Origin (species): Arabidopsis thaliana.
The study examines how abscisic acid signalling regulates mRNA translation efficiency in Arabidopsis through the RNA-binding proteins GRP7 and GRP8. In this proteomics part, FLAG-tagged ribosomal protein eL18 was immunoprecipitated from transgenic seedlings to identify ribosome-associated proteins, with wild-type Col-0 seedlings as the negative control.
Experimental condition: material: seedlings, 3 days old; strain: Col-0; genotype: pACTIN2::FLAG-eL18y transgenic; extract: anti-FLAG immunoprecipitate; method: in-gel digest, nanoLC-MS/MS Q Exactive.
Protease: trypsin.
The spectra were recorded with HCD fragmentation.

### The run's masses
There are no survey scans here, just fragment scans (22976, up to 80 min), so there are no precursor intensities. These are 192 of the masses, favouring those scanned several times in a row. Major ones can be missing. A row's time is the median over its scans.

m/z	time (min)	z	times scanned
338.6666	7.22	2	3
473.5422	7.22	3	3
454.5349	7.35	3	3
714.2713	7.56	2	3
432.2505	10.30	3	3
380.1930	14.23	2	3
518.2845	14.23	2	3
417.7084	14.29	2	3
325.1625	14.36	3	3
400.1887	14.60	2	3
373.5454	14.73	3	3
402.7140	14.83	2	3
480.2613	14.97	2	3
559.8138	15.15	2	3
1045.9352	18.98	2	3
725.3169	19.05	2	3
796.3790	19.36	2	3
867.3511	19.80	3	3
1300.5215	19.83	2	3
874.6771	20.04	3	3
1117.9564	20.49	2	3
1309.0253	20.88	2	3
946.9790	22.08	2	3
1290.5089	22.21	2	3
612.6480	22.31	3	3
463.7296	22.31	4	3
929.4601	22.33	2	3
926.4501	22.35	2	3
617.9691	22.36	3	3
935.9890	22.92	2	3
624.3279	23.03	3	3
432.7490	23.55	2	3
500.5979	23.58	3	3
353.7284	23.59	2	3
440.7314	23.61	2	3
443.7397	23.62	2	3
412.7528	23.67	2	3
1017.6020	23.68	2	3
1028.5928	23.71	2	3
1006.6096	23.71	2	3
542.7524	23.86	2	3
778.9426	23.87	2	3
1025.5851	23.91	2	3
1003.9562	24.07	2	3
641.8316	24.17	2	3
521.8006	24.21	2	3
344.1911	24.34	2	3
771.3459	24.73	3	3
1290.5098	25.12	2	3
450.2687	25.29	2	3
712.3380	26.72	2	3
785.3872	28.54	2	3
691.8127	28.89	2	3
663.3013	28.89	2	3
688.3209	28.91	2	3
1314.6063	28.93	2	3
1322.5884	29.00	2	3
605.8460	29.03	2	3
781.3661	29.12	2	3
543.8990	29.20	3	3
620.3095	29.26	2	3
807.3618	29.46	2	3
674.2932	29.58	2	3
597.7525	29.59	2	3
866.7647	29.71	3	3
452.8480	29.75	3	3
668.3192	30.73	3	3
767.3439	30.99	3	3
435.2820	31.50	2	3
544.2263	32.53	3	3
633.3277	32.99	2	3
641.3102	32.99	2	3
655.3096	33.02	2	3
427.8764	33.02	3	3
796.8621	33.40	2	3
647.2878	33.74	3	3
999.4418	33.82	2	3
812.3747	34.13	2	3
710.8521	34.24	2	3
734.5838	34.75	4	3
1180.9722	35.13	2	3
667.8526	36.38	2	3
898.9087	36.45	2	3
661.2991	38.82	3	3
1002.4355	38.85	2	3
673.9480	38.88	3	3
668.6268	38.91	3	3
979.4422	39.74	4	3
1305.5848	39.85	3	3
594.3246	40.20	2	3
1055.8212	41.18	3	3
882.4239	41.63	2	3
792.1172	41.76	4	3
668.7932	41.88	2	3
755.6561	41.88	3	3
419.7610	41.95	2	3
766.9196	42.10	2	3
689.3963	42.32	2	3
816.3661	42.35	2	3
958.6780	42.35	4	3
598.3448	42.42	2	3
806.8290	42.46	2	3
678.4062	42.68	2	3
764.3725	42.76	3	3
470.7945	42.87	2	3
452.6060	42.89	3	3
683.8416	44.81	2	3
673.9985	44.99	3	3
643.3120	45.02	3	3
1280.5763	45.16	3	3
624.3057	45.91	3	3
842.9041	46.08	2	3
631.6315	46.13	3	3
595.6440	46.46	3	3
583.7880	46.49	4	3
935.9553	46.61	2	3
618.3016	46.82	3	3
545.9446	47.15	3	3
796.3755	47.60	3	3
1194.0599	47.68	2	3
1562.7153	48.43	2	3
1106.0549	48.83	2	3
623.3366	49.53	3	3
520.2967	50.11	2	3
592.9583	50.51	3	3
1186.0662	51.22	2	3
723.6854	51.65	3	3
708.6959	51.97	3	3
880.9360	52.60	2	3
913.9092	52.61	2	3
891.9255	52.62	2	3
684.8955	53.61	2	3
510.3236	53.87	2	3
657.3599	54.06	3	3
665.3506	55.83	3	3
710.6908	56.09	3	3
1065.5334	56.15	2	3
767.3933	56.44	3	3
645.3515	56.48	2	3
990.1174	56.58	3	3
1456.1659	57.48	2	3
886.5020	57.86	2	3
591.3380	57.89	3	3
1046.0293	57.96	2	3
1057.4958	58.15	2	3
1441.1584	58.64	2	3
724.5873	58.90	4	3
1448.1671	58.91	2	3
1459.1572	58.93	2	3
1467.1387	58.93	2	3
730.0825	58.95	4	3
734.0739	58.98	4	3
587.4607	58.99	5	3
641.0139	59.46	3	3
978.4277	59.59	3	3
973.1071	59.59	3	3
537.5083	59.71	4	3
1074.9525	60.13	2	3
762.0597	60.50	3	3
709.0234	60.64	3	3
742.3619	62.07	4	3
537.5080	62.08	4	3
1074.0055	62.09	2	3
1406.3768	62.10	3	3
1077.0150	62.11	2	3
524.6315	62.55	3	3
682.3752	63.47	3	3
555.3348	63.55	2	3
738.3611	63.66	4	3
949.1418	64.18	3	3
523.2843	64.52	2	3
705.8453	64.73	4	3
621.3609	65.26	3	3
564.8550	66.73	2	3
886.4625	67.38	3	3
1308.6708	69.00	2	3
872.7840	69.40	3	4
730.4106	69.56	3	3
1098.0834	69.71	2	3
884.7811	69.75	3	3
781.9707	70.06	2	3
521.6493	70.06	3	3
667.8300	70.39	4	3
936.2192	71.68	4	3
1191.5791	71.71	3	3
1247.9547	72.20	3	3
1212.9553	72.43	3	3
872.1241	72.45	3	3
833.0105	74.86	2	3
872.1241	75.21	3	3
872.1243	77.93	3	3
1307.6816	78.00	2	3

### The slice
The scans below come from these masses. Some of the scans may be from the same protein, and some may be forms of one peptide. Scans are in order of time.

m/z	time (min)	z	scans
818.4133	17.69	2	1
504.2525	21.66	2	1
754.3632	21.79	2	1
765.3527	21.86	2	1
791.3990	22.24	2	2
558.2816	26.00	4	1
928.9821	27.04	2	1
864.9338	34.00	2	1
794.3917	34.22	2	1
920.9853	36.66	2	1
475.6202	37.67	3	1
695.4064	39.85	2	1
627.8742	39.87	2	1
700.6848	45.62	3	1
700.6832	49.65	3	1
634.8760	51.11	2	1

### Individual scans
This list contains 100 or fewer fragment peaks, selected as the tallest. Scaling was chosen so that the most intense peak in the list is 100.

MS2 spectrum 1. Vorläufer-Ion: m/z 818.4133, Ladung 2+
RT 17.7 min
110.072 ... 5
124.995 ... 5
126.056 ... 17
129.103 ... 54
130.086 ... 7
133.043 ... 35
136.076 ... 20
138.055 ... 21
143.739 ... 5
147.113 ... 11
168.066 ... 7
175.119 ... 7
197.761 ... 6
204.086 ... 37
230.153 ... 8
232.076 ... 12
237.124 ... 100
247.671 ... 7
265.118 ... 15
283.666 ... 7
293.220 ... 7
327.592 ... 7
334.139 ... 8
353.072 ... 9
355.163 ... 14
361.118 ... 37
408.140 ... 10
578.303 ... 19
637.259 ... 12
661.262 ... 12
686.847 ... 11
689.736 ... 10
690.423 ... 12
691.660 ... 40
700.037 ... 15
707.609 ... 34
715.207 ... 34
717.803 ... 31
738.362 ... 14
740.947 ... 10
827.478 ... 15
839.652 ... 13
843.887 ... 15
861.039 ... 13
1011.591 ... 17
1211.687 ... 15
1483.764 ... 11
Candidate: TYC[Carbamidomethyl]AEIAHNISTKK (probable, 90%)
From: Large ribosomal subunit protein eL32y (RPL32B, Q9FHG2)
Interpreted peaks: 237.124: a2+, 129.103: y1-H2O+, 361.118: C[Carbamidomethyl]AE internal, 133.043: immonium C(cam), 136.076: immonium Y, 1011.591: y9+, 827.478: y7+, 265.118: b2+, 1211.687: y11+, 690.423: y6+, 147.113: y1+, 130.086: y1-NH3+, 110.072: immonium H

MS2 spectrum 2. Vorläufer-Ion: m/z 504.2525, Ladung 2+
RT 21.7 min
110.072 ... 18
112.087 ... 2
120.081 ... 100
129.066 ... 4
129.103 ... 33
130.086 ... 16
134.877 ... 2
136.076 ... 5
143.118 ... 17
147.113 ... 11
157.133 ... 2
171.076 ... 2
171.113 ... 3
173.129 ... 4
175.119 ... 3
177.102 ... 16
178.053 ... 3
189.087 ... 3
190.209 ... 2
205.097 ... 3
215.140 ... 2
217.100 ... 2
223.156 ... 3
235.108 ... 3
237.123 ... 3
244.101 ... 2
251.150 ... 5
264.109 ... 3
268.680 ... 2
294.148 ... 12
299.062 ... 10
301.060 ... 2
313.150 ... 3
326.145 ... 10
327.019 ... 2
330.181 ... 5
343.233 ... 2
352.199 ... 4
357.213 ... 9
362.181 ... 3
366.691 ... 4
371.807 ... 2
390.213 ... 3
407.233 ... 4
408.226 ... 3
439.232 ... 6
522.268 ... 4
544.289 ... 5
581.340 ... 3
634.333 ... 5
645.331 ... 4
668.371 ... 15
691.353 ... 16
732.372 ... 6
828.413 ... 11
Candidate: AGFSTHLM[Oxidation]K (secure, 99%)
From: Small ribosomal subunit protein eS17z (RPS17A, P49205) (or a close relative)
Interpreted peaks: 120.081: immonium F, 129.103: y1-H2O+, 110.072: immonium H, 177.102: GF-CO internal, 130.086: y1-NH3+, 668.371: y6-CH4SO+, 294.148: y2+, 147.113: y1+, 326.145: STH internal, 732.372: y6+, 439.232: STHL internal, 544.289: y4+, 251.150: HL internal, 352.199: THL internal, 129.066: b2+, 407.233: y3+, 366.691: y6++, 205.097: GF internal, 581.340: y5-CH4SO+, 189.087: ST internal, 235.108: FS internal, 223.156: HL-CO internal, 343.233: y3-CH4SO+, 217.100: FS-H2O internal, 171.076: ST-H2O internal

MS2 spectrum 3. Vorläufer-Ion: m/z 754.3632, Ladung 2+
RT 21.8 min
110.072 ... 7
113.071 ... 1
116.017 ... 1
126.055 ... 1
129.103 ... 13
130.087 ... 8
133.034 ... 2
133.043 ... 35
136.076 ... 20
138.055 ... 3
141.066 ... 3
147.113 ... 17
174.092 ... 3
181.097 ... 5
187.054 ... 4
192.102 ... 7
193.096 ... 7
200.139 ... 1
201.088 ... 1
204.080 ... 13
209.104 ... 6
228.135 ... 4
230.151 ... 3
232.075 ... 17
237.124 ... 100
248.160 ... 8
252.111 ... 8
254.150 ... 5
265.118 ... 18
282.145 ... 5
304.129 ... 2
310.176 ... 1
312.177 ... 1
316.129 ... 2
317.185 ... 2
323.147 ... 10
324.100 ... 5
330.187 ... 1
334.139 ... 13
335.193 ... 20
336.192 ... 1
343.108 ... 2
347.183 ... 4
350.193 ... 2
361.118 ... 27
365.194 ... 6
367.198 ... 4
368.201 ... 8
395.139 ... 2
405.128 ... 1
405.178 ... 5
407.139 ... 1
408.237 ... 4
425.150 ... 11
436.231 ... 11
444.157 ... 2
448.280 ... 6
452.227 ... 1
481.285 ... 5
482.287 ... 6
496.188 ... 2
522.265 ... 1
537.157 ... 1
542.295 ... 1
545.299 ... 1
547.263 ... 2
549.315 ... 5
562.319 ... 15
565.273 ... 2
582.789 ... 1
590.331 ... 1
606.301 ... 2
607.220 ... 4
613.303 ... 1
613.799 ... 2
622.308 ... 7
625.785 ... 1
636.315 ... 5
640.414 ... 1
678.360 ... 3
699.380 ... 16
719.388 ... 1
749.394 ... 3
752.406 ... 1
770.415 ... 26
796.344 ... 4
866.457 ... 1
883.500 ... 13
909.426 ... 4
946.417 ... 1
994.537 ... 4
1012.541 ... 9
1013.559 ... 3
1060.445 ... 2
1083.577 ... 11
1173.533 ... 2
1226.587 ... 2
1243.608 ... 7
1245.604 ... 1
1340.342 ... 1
Relative to scan 1, this peptide measures about 128.10 Da lighter. Recurring here: scan 1's b2+ and y1+. Shifted by that mass: scan 1's y6+ to 562.319 (y5+ here), y7+ to 699.380 (y6+ here), y9+ to 883.500 (y8+ here), y11+ to 1083.577 (y10+ here).
Candidate: TYC[Carbamidomethyl]AEIAHNISTK (secure, 99%)
From: Large ribosomal subunit protein eL32y (RPL32B, Q9FHG2)
Interpreted peaks: 237.124: a2+, 133.043: immonium C(cam), 361.118: C[Carbamidomethyl]AE internal, 770.415: y7+, 136.076: immonium Y, 335.193: y3+, 265.118: b2+, 232.075: C[Carbamidomethyl]A internal, 147.113: y1+, 699.380: y6+, 562.319: y5+, 883.500: y8+, 204.080: C[Carbamidomethyl]A-CO internal, 129.103: y1-H2O+, 436.231: IAHN internal, 425.150: b3+, 1083.577: y10+, 323.147: AHN internal, 1012.541: y9+, 130.087: y1-NH3+, 248.160: y2+, 252.111: HN internal, 622.308: y11++, 1243.608: y11+, 110.072: immonium H, 365.194: HNI internal, 448.280: y4+, 209.104: AH internal, 324.100: YC[Carbamidomethyl] internal, 607.220: b5-H2O+, 994.537: y9-H2O+, 228.135: NI internal, 230.151: y2-H2O+, 613.799: y11-NH3++, 1060.445: b9+, 395.139: YC[Carbamidomethyl]A internal, 343.108: C[Carbamidomethyl]AE-H2O internal, 496.188: b4+, 1173.533: b10+, 350.193: y6++, 1226.587: y11-NH3+, 317.185: y3-H2O+, 542.295: y10++, 752.406: y7-H2O+, 452.227: HNIS internal, 200.139: NI-CO internal, 613.303: y11-H2O++, 407.139: b3-H2O+, 545.299: y5-NH3+, 201.088: AE internal, 946.417: b8+

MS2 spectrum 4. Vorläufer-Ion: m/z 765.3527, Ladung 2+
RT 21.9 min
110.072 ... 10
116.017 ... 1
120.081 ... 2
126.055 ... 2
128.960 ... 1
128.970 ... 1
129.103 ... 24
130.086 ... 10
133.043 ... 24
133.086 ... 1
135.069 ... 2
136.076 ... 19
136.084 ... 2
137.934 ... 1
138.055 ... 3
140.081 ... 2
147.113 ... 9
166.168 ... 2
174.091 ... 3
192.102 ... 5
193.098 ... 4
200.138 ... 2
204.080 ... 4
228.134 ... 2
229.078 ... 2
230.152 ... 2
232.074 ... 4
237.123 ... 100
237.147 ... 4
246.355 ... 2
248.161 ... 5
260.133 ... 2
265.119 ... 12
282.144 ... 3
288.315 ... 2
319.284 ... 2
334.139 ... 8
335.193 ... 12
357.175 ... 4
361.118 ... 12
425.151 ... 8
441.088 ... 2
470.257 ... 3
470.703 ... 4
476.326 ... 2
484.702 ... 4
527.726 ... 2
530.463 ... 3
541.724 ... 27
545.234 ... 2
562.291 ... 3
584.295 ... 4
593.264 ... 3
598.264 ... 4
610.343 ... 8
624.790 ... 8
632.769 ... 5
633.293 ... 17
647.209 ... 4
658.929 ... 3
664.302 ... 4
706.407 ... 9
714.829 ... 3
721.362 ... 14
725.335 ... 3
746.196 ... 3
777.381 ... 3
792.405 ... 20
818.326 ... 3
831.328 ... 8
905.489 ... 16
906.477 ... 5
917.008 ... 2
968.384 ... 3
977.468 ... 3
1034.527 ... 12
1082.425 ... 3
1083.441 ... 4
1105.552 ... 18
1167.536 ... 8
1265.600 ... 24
Compared with scan 3, this peptide measures about 21.98 Da heavier. The peaks in common include that scan's b2+, b3+, y1+, y2+ and y3+. Moved by the same mass: that scan's b8+ to 968.384, b9+ to 1082.425, y9+ to 1034.527, y10+ to 1105.552, y11+ to 1265.600.
Candidate: TYC[Carbamidomethyl]AEIAHNISTK and a sodium ion in place of a proton (+21.982 Da), position not fixed by the fragments (probable, 90%)
From: Large ribosomal subunit protein eL32y (RPL32B, Q9FHG2)
Interpreted peaks: 237.123: a2+, 541.724: b9++, 129.103: y1-H2O+, 133.043: immonium C(cam), 1265.600: y11+, 136.076: immonium Y, 1105.552: y10+, 633.293: y11++, 335.193: y3+, 265.119: b2+, 1034.527: y9+, 110.072: immonium H, 130.086: y1-NH3+, 147.113: y1+, 831.328: b7+, 624.790: y11-NH3++, 425.151: b3+, 248.161: y2+, 632.769: b11-H2O++, 484.702: b8++, 204.080: C[Carbamidomethyl]A-CO internal, 232.074: C[Carbamidomethyl]A internal, 647.209: b5+, 598.264: b10++, 714.829: y12++, 1082.425: b9+, 968.384: b8+, 200.138: NI-CO internal, 228.134: NI internal, 230.152: y2-H2O+

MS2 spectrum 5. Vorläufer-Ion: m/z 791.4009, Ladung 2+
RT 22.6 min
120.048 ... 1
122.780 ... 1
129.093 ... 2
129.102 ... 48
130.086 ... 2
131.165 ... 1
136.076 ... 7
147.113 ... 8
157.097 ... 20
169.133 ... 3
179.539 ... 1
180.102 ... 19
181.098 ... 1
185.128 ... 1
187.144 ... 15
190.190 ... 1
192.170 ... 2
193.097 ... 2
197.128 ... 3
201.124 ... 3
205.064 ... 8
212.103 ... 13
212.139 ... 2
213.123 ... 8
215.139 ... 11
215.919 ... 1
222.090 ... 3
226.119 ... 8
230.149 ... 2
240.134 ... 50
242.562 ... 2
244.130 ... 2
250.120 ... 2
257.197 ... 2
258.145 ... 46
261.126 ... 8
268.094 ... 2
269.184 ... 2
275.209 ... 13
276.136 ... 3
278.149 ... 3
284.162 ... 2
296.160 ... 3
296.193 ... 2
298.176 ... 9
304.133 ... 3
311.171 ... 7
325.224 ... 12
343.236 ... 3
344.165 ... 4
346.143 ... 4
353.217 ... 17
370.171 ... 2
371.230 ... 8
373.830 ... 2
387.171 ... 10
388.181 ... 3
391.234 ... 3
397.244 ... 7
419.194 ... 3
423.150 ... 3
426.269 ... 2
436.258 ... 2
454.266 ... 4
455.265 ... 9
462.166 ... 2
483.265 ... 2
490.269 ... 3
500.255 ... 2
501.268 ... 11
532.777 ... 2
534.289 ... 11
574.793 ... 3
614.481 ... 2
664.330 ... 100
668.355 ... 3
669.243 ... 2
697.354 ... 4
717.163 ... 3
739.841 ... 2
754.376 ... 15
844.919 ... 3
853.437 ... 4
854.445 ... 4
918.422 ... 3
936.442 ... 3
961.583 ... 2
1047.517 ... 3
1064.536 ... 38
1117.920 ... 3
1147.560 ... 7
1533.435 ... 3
Candidate: GVTLM[Oxidation]PNVGYGSDKK (secure, 99%)
From: Large ribosomal subunit protein eL32y (RPL32B, Q9FHG2) (or a close relative)
Interpreted peaks: 240.134: b3-H2O+, 129.102: a2+, 258.145: b3+, 1064.536: y10+, 157.097: b2+, 353.217: b4-H2O+, 187.144: TL-CO internal, 754.376: y7+, 275.209: y2+, 212.103: PN internal, 215.139: TL internal, 534.289: y5+, 371.230: b4+, 261.126: LM[Oxidation] internal, 147.113: y1+, 311.171: PNV internal, 136.076: immonium Y, 697.354: y6+, 854.445: y8+ iso1, 853.437: y8+, 454.266: b5-CH4SO+, 197.128: TL-H2O internal, 388.181: GSDK internal, 1047.517: y10-NH3+, 423.150: YGSD internal, 343.236: a4+, 201.124: VT internal, 244.130: DK internal, 532.777: y10++, 257.197: y2-H2O+, 500.255: b5-H2O+, 130.086: y1-NH3+, 230.149: a3+

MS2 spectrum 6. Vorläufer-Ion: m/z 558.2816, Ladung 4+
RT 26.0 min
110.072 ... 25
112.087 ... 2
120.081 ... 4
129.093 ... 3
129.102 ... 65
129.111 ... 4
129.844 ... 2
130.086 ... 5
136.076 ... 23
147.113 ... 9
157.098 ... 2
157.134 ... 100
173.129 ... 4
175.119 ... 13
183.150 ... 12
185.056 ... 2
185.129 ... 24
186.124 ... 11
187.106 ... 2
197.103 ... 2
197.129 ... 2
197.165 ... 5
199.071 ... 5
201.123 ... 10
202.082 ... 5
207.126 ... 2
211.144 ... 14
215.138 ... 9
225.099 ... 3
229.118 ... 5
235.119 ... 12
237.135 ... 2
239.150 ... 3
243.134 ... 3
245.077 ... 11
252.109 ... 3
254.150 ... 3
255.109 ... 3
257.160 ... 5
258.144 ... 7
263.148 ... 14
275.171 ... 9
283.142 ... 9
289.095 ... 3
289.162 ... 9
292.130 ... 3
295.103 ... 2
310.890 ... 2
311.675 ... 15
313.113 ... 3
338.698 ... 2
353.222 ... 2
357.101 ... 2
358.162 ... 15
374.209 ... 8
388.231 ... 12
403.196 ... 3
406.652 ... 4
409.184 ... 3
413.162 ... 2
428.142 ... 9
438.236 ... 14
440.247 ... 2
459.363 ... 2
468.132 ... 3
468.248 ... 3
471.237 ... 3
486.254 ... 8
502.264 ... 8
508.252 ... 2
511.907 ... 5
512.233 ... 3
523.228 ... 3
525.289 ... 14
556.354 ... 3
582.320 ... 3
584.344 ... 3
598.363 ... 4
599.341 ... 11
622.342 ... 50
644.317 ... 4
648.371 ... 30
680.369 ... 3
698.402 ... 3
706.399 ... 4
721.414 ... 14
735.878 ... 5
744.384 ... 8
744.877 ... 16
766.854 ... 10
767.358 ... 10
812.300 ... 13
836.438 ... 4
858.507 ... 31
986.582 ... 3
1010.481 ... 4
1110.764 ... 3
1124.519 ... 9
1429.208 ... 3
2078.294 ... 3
Candidate: KLEDIVPSSHNC[Propionamide]DVPHVNR (probable, 90%)
From: Eukaryotic translation initiation factor 5A-2 (ELF5A-2, Q93VP3) (or a close relative)
Interpreted peaks: 622.342: y5+, 110.072: immonium H, 311.675: y5++, 358.162: LED internal, 525.289: y4+, 721.414: y6+, 263.148: y4++, 175.119: y1+, 235.119: b4-NH3++, 388.231: y3+, 599.341: b5+, 767.358: y13++ iso1, 766.854: y13++, 289.162: y2+, 1124.519: y9+, 486.254: b4+, 1010.481: y8+, 836.438: y7+, 523.228: PSSHN internal, 698.402: b6+, 468.248: b4-H2O+, 409.184: PSSH internal, 112.087: immonium R-NH3, 353.222: b3-H2O+

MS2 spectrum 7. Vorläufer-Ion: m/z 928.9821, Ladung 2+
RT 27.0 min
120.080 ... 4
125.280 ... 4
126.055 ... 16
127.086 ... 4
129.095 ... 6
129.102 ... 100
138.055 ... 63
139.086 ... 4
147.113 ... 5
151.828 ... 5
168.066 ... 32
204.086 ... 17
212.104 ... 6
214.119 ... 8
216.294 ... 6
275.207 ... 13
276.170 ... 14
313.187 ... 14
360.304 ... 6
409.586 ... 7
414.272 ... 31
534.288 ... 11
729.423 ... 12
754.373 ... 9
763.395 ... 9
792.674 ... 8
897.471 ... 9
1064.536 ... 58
Relative to scan 5, this peptide measures about 275.16 Da heavier. The peaks in common include that scan's y1+, y2+, y5+, y7+ and y10+.
Candidate: FKGVTLM[Oxidation]PNVGYGSDKK (probable, 90%)
From: Large ribosomal subunit protein eL32y (RPL32B, Q9FHG2) (or a close relative)
Interpreted peaks: 129.102: y1-H2O+, 1064.536: y10+, 276.170: b2+, 275.207: y2+, 534.288: y5+, 754.373: y7+, 147.113: y1+, 120.080: immonium F

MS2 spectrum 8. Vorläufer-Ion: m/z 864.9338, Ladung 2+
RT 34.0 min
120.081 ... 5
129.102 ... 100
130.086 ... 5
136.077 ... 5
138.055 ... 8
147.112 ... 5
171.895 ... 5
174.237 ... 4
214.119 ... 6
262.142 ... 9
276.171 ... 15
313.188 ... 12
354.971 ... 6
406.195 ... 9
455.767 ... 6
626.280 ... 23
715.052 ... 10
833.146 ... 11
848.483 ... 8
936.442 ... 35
Against scan 7, this peptide measures about 128.10 Da lighter. The peaks in common include scan 7's b2+ and y1+. Moved by the same mass: that scan's y5+ to 406.195 (y4+ here), y7+ to 626.280 (y6+ here), y10+ to 936.442 (y9+ here).
Candidate: FKGVTLM[Oxidation]PNVGYGSDK (probable, 90%)
From: Large ribosomal subunit protein eL32y (RPL32B, Q9FHG2) (or a close relative)
Interpreted peaks: 129.102: y1-H2O+, 936.442: y9+, 626.280: y6+, 276.171: b2+, 406.195: y4+, 262.142: y2+, 120.081: immonium F, 147.112: y1+, 136.077: immonium Y, 130.086: y1-NH3+

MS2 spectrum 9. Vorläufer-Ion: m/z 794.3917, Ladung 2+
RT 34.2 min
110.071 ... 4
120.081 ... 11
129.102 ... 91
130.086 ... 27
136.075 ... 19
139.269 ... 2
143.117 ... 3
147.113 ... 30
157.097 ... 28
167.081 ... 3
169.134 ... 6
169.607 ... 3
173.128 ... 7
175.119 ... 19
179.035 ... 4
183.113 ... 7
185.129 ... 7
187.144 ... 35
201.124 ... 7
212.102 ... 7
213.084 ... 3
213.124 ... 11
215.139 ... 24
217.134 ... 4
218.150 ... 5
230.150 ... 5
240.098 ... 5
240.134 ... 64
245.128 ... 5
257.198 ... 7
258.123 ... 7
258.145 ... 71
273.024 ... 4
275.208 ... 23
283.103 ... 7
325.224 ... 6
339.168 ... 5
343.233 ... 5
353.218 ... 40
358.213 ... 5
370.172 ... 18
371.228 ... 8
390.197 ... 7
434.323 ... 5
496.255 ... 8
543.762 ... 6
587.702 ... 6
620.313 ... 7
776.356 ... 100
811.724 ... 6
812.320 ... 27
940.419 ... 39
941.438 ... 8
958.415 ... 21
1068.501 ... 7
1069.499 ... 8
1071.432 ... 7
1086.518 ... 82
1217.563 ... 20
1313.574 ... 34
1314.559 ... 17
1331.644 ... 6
Relative to scan 5, the neutral mass is about 5.98 Da heavier. Recurring here: scan 5's b2+, b3+, b4+, y1+ and y2+.
Candidate: GVTLMPNVGYGSDKK + a sodium ion in place of a proton (+21.982 Da) (site open) (probable, 90%)
From: Large ribosomal subunit protein eL32y (RPL32B, Q9FHG2) (or a close relative)
Interpreted peaks: 776.356: y7+, 129.102: a2+, 1086.518: y10+, 258.145: b3+, 240.134: b3-H2O+, 353.218: b4-H2O+, 187.144: TL-CO internal, 1313.574: b13+, 147.113: y1+, 157.097: b2+, 130.086: y1-NH3+, 215.139: TL internal, 275.208: y2+, 1217.563: y11+, 136.075: immonium Y, 371.228: b4+, 1069.499: y10-NH3+, 201.124: VT internal, 257.198: y2-H2O+, 212.102: PN internal, 173.128: VT-CO internal, 1068.501: y10-H2O+, 183.113: VT-H2O internal, 543.762: y10++, 230.150: a3+, 343.233: a4+

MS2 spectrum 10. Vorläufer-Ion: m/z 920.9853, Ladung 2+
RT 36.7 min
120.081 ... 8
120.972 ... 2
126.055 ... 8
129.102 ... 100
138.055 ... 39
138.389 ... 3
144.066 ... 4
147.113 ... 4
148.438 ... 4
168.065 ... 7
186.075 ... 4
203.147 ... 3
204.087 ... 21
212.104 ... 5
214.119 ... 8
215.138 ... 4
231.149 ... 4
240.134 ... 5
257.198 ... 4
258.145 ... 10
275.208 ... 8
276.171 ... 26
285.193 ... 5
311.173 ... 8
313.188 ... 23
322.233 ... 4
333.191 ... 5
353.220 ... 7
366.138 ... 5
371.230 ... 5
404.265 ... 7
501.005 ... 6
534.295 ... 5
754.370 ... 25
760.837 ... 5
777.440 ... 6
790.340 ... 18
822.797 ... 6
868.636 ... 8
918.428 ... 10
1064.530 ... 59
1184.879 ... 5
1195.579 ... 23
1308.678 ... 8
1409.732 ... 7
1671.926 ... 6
Relative to scan 7, the neutral mass is about 15.99 Da lighter. Recurring here: scan 7's b2+, y1+, y2+, y5+, y7+ and y10+.
Candidate: FKGVTLMPNVGYGSDKK (secure, 99%)
From: Large ribosomal subunit protein eL32y (RPL32B, Q9FHG2) (or a close relative)
Interpreted peaks: 129.102: y1-H2O+, 1064.530: y10+, 276.171: b2+, 754.370: y7+, 1195.579: y11+, 258.145: GVT internal, 311.173: PNV internal, 120.081: immonium F, 1308.678: y12+, 275.208: y2+, 1409.732: y13+, 777.440: b7+, 534.295: y5+, 240.134: GVT-H2O internal, 285.193: KGV internal, 333.191: b3+, 371.230: GVTL internal, 257.198: y2-H2O+, 147.113: y1+

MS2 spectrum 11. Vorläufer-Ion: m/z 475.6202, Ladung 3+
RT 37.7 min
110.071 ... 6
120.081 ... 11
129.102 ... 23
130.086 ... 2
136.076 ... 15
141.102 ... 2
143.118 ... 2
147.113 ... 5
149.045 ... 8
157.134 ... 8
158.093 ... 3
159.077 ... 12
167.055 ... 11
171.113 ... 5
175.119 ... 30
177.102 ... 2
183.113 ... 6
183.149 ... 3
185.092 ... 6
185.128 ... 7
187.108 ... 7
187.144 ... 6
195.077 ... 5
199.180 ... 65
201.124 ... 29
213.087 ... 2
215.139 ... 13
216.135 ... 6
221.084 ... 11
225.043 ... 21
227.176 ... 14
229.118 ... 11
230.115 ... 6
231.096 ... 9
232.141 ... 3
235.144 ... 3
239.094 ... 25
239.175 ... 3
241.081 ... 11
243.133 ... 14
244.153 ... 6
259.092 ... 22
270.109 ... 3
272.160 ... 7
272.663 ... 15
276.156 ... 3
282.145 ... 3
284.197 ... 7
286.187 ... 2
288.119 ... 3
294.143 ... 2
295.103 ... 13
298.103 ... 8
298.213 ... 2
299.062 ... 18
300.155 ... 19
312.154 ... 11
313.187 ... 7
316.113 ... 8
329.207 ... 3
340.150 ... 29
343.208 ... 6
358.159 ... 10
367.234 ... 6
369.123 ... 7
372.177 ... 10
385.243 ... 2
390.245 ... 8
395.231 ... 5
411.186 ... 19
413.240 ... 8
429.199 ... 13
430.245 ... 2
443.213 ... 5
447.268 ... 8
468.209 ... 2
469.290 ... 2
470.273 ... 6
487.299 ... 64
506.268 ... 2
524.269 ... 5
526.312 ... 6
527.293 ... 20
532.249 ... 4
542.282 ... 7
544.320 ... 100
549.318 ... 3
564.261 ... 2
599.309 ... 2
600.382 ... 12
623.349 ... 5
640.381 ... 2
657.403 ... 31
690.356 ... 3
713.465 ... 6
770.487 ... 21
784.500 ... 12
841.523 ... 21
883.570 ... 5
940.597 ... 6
Candidate: [Carbamidomethyl]-ILEEVAIIPSKR (uncertain, 60%) or ILE[Carbamidomethyl]EVAIIPSKR (outside chance, 20%)
These differ only in where the modification sits.
From: Small ribosomal subunit protein eS17z (RPS17A, P49205) (or a close relative)
Interpreted peaks, assuming the first: 487.299: y4+, 175.119: y1+, 600.382: y5+, 784.500: y7+, 413.240: b3+, 390.245: y3+, 284.197: b2+, 542.282: b4+, 713.465: y6+, 470.273: y4-NH3+, 244.153: y4++, 883.570: y8+, 395.231: b3-H2O+, 171.113: b1+, 524.269: b4-H2O+, 158.093: y1-NH3+, 385.243: a3+, 143.118: a1+, 469.290: y4-H2O+, 286.187: y2-NH3+

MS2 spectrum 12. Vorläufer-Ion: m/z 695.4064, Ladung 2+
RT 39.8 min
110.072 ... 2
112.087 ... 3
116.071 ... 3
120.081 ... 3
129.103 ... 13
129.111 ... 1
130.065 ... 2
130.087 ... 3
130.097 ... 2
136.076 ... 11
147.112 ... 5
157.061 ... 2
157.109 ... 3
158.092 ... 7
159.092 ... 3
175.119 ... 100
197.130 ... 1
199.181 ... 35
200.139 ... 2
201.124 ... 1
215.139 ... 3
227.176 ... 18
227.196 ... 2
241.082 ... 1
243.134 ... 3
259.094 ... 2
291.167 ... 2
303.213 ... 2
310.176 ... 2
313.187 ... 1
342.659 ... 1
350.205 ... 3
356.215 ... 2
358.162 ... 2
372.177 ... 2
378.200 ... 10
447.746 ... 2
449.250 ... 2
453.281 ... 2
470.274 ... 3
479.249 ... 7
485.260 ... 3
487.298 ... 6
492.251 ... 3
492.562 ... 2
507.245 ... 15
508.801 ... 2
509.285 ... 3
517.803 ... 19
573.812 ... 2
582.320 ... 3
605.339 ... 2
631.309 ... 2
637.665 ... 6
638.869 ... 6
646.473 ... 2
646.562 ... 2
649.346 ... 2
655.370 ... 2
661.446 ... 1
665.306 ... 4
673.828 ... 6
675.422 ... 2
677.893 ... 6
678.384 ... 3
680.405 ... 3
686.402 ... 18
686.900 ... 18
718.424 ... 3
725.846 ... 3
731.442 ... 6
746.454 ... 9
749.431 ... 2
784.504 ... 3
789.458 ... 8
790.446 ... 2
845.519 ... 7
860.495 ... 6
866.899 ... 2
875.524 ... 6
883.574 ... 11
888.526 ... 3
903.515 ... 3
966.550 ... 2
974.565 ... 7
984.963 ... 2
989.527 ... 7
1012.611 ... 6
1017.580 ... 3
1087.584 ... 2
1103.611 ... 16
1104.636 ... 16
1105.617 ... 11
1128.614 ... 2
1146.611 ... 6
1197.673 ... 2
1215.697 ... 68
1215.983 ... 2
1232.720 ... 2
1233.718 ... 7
Candidate: ILEEVAIIPSKR and a sodium ion in place of a proton (+21.982 Da), position not fixed by the fragments (probable, 90%)
From: Small ribosomal subunit protein eS17z (RPS17A, P49205) (or a close relative)
Interpreted peaks: 175.119: y1+, 1215.697: b11+, 199.181: a2+, 686.900: p-NH3++, 686.402: p-H2O++, 227.176: b2+, 507.245: b4+, 883.574: y8+, 378.200: b3+, 158.092: y1-NH3+, 479.249: a4+, 1146.611: y10-NH3+, 875.524: a8+, 487.298: y4+, 1012.611: y9+, 638.869: y11++, 350.205: a3+, 470.274: y4-NH3+, 784.504: y7+, 112.087: immonium R-NH3, 903.515: b8+, 157.109: y1-H2O+, 582.320: y10++, 303.213: y2+, 1197.673: b11-H2O+, 573.812: y10-NH3++, 313.187: PSK internal

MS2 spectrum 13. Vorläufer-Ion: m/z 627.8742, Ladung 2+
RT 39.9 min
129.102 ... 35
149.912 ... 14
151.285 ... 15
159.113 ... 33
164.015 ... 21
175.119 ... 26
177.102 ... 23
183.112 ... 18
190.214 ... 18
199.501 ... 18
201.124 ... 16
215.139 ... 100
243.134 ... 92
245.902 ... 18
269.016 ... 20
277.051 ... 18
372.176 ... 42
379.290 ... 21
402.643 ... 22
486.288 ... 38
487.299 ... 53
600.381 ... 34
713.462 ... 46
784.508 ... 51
Against scan 12, this peptide measures about 135.06 Da lighter. Shared peaks include scan 12's y1+, y4+ and y7+. Shifted by that mass: scan 12's b3+ to 243.134 (b2+ here), b4+ to 372.176 (b3+ here).
Candidate: LEEVAIIPSKR (secure, 99%)
From: Small ribosomal subunit protein eS17z (RPS17A, P49205) (or a close relative)
Interpreted peaks: 215.139: a2+, 243.134: b2+, 487.299: y4+, 784.508: y7+, 713.462: y6+, 372.176: b3+, 600.381: y5+, 175.119: y1+

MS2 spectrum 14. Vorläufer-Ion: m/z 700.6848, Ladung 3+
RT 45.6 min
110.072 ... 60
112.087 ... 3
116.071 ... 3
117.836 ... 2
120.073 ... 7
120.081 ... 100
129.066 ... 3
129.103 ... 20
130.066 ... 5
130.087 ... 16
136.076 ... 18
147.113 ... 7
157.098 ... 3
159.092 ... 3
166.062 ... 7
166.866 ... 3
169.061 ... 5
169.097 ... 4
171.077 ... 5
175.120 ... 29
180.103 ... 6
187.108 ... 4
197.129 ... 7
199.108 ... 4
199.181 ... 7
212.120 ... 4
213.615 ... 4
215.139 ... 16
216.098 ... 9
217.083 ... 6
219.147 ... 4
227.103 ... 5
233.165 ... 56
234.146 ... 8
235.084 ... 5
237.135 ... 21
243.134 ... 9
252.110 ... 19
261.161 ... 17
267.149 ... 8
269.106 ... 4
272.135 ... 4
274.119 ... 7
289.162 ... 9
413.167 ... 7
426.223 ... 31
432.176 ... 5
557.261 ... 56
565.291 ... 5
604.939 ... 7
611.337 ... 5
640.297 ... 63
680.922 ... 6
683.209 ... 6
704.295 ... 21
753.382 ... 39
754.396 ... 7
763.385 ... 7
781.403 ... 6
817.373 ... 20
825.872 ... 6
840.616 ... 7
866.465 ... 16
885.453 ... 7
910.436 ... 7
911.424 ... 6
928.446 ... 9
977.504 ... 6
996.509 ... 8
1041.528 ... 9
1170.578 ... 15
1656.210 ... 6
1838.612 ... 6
Candidate: FIVHNTSELELLM[Oxidation]MHNR (probable, 95%)
From: Large ribosomal subunit protein eL32y (RPL32B, Q9FHG2)
Interpreted peaks: 120.081: immonium F, 640.297: y5-CH4SO+, 110.072: immonium H, 557.261: y4+, 233.165: a2+, 753.382: y6-CH4SO+, 426.223: y3+, 175.120: y1+, 237.135: VH internal, 704.295: y5+, 817.373: y6+, 252.110: HN internal, 261.161: b2+, 866.465: y7-CH4SO+, 215.139: EL-CO internal, 1170.578: b10+, 928.446: b8+, 1041.528: b9+, 243.134: EL internal, 216.098: NT internal, 289.162: y2+, 910.436: b8-H2O+, 763.385: b13-H2O++, 911.424: b8-NH3+, 781.403: b7-H2O+, 217.083: SE internal, 611.337: b5+, 432.176: NTSE internal, 213.615: y3++, 272.135: y2-NH3+, 269.106: MH internal, 112.087: immonium R-NH3

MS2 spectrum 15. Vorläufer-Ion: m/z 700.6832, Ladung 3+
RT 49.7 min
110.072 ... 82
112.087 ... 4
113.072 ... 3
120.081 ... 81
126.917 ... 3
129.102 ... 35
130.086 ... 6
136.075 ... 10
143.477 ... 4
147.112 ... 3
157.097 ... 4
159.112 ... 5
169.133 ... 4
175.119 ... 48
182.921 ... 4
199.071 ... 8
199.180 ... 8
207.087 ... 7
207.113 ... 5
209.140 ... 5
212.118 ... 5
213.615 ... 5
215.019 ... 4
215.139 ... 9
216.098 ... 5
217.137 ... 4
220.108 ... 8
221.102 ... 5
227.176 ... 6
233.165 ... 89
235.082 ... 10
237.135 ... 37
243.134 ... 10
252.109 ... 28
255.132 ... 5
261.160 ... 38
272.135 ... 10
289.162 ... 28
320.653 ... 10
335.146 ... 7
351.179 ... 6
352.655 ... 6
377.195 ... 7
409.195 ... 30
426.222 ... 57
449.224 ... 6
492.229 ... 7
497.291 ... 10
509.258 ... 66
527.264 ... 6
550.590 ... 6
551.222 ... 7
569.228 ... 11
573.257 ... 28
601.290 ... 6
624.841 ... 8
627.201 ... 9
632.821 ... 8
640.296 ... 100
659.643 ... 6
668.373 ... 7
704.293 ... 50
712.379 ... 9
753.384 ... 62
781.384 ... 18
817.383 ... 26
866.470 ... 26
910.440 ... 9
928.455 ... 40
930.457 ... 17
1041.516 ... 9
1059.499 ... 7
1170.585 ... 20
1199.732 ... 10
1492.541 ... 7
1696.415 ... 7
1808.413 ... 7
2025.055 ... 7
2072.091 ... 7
The same precursor as scan 14, but 4 min later. A modification may sit on another residue here, which would move the fragments between the two sites. Shared peaks include that scan's b8+, b10+, y1+, y2+, y3+, y3++, y5+ and y6+.
Candidate: FIVHNTSELELLMM[Oxidation]HNR (secure, 98%)
From: Large ribosomal subunit protein eL32y (RPL32B, Q9FHG2)
Interpreted peaks: 640.296: y5-CH4SO+, 233.165: a2+, 110.072: immonium H, 120.081: immonium F, 509.258: y4-CH4SO+, 753.384: y6-CH4SO+, 426.222: y3+, 704.293: y5+, 175.119: y1+, 928.455: b8+, 261.160: b2+, 237.135: VH internal, 409.195: y6++, 252.109: HN internal, 573.257: y4+, 289.162: y2+, 817.383: y6+, 866.470: y7-CH4SO+, 1170.585: b10+, 930.457: y7+, 272.135: y2-NH3+, 320.653: y5-CH4SO++, 497.291: b4+, 243.134: EL internal, 215.139: EL-CO internal, 910.440: b8-H2O+, 712.379: b6+, 199.180: LL-CO internal, 377.195: y6-CH4SO++, 1059.499: y8+, 227.176: LL internal, 351.179: VHN internal, 352.655: y5++, 216.098: NT internal, 209.140: VH-CO internal, 213.615: y3++, 112.087: immonium R-NH3

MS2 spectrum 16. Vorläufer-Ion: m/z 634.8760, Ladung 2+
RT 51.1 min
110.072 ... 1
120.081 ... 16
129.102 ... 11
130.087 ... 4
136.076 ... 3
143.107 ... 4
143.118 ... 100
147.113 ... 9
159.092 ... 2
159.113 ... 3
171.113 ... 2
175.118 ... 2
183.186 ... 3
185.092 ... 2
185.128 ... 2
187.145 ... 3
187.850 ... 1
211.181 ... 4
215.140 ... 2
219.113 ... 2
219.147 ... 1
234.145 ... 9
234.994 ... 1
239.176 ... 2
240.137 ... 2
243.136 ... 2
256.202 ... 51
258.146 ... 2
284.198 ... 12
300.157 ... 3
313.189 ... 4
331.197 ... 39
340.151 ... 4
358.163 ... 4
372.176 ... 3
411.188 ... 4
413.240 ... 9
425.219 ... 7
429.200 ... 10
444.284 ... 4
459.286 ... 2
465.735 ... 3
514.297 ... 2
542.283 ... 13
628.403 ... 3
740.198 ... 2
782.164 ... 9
Candidate: [Carbamidomethyl]-ILEEVAIIPSK (probable, 90%)
From: Small ribosomal subunit protein eS17z (RPS17A, P49205) (or a close relative)
Interpreted peaks: 143.118: a1+, 256.202: a2+, 331.197: y3+, 542.283: b4+, 284.198: b2+, 129.102: y1-H2O+, 429.200: EEVA internal, 234.145: y2+, 147.113: y1+, 413.240: b3+, 358.163: EEV internal, 444.284: y4+, 340.151: EEV-H2O internal, 313.189: y3-H2O+, 130.087: y1-NH3+, 300.157: EVA internal, 628.403: y6+, 372.176: LEE internal, 243.136: LE internal, 185.092: PS internal, 215.140: LE-CO internal, 171.113: b1+, 185.128: AI internal

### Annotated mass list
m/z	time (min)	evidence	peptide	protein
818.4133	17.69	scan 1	TYC[Carbamidomethyl]AEIAHNISTKK	RPL32B
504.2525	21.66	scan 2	AGFSTHLM[Oxidation]K	RPS17A (or a close relative)
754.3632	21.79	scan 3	TYC[Carbamidomethyl]AEIAHNISTK	RPL32B
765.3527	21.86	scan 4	TYC[Carbamidomethyl]AEIAHNISTK, carrying a sodium ion in place of a proton (+21.982 Da) at an undetermined site	RPL32B
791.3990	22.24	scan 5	GVTLM[Oxidation]PNVGYGSDKK	RPL32B (or a close relative)
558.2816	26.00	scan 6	KLEDIVPSSHNC[Propionamide]DVPHVNR	ELF5A-2 (or a close relative)
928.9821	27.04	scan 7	FKGVTLM[Oxidation]PNVGYGSDKK	RPL32B (or a close relative)
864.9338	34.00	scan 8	FKGVTLM[Oxidation]PNVGYGSDK	RPL32B (or a close relative)
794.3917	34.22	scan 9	GVTLMPNVGYGSDKK + a sodium ion in place of a proton (+21.982 Da) (site open)	RPL32B (or a close relative)
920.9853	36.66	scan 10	FKGVTLMPNVGYGSDKK	RPL32B (or a close relative)
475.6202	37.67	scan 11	[Carbamidomethyl]-ILEEVAIIPSKR (site uncertain)	RPS17A (or a close relative)
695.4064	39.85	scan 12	ILEEVAIIPSKR + a sodium ion in place of a proton (+21.982 Da) (site open)	RPS17A (or a close relative)
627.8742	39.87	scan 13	LEEVAIIPSKR	RPS17A (or a close relative)
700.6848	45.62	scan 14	FIVHNTSELELLM[Oxidation]MHNR	RPL32B
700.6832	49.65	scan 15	FIVHNTSELELLMM[Oxidation]HNR	RPL32B
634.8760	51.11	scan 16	[Carbamidomethyl]-ILEEVAIIPSK	RPS17A (or a close relative)

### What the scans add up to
- Scans 1, 3, 4, 5, 7, 8, 9, 10, 14 and 15: 6 peptides of Large ribosomal subunit protein eL32y (RPL32B, Q9FHG2). These scans cover residues 47-63 and 75-105 of its 133 residues. 3 of the peptides could also come from a close relative.
- Scans 2, 11, 12, 13 and 16: 4 peptides of Small ribosomal subunit protein eS17z (RPS17A, P49205). These scans cover residues 34-45 and 51-59 of its 141 residues. Each could also come from a close relative.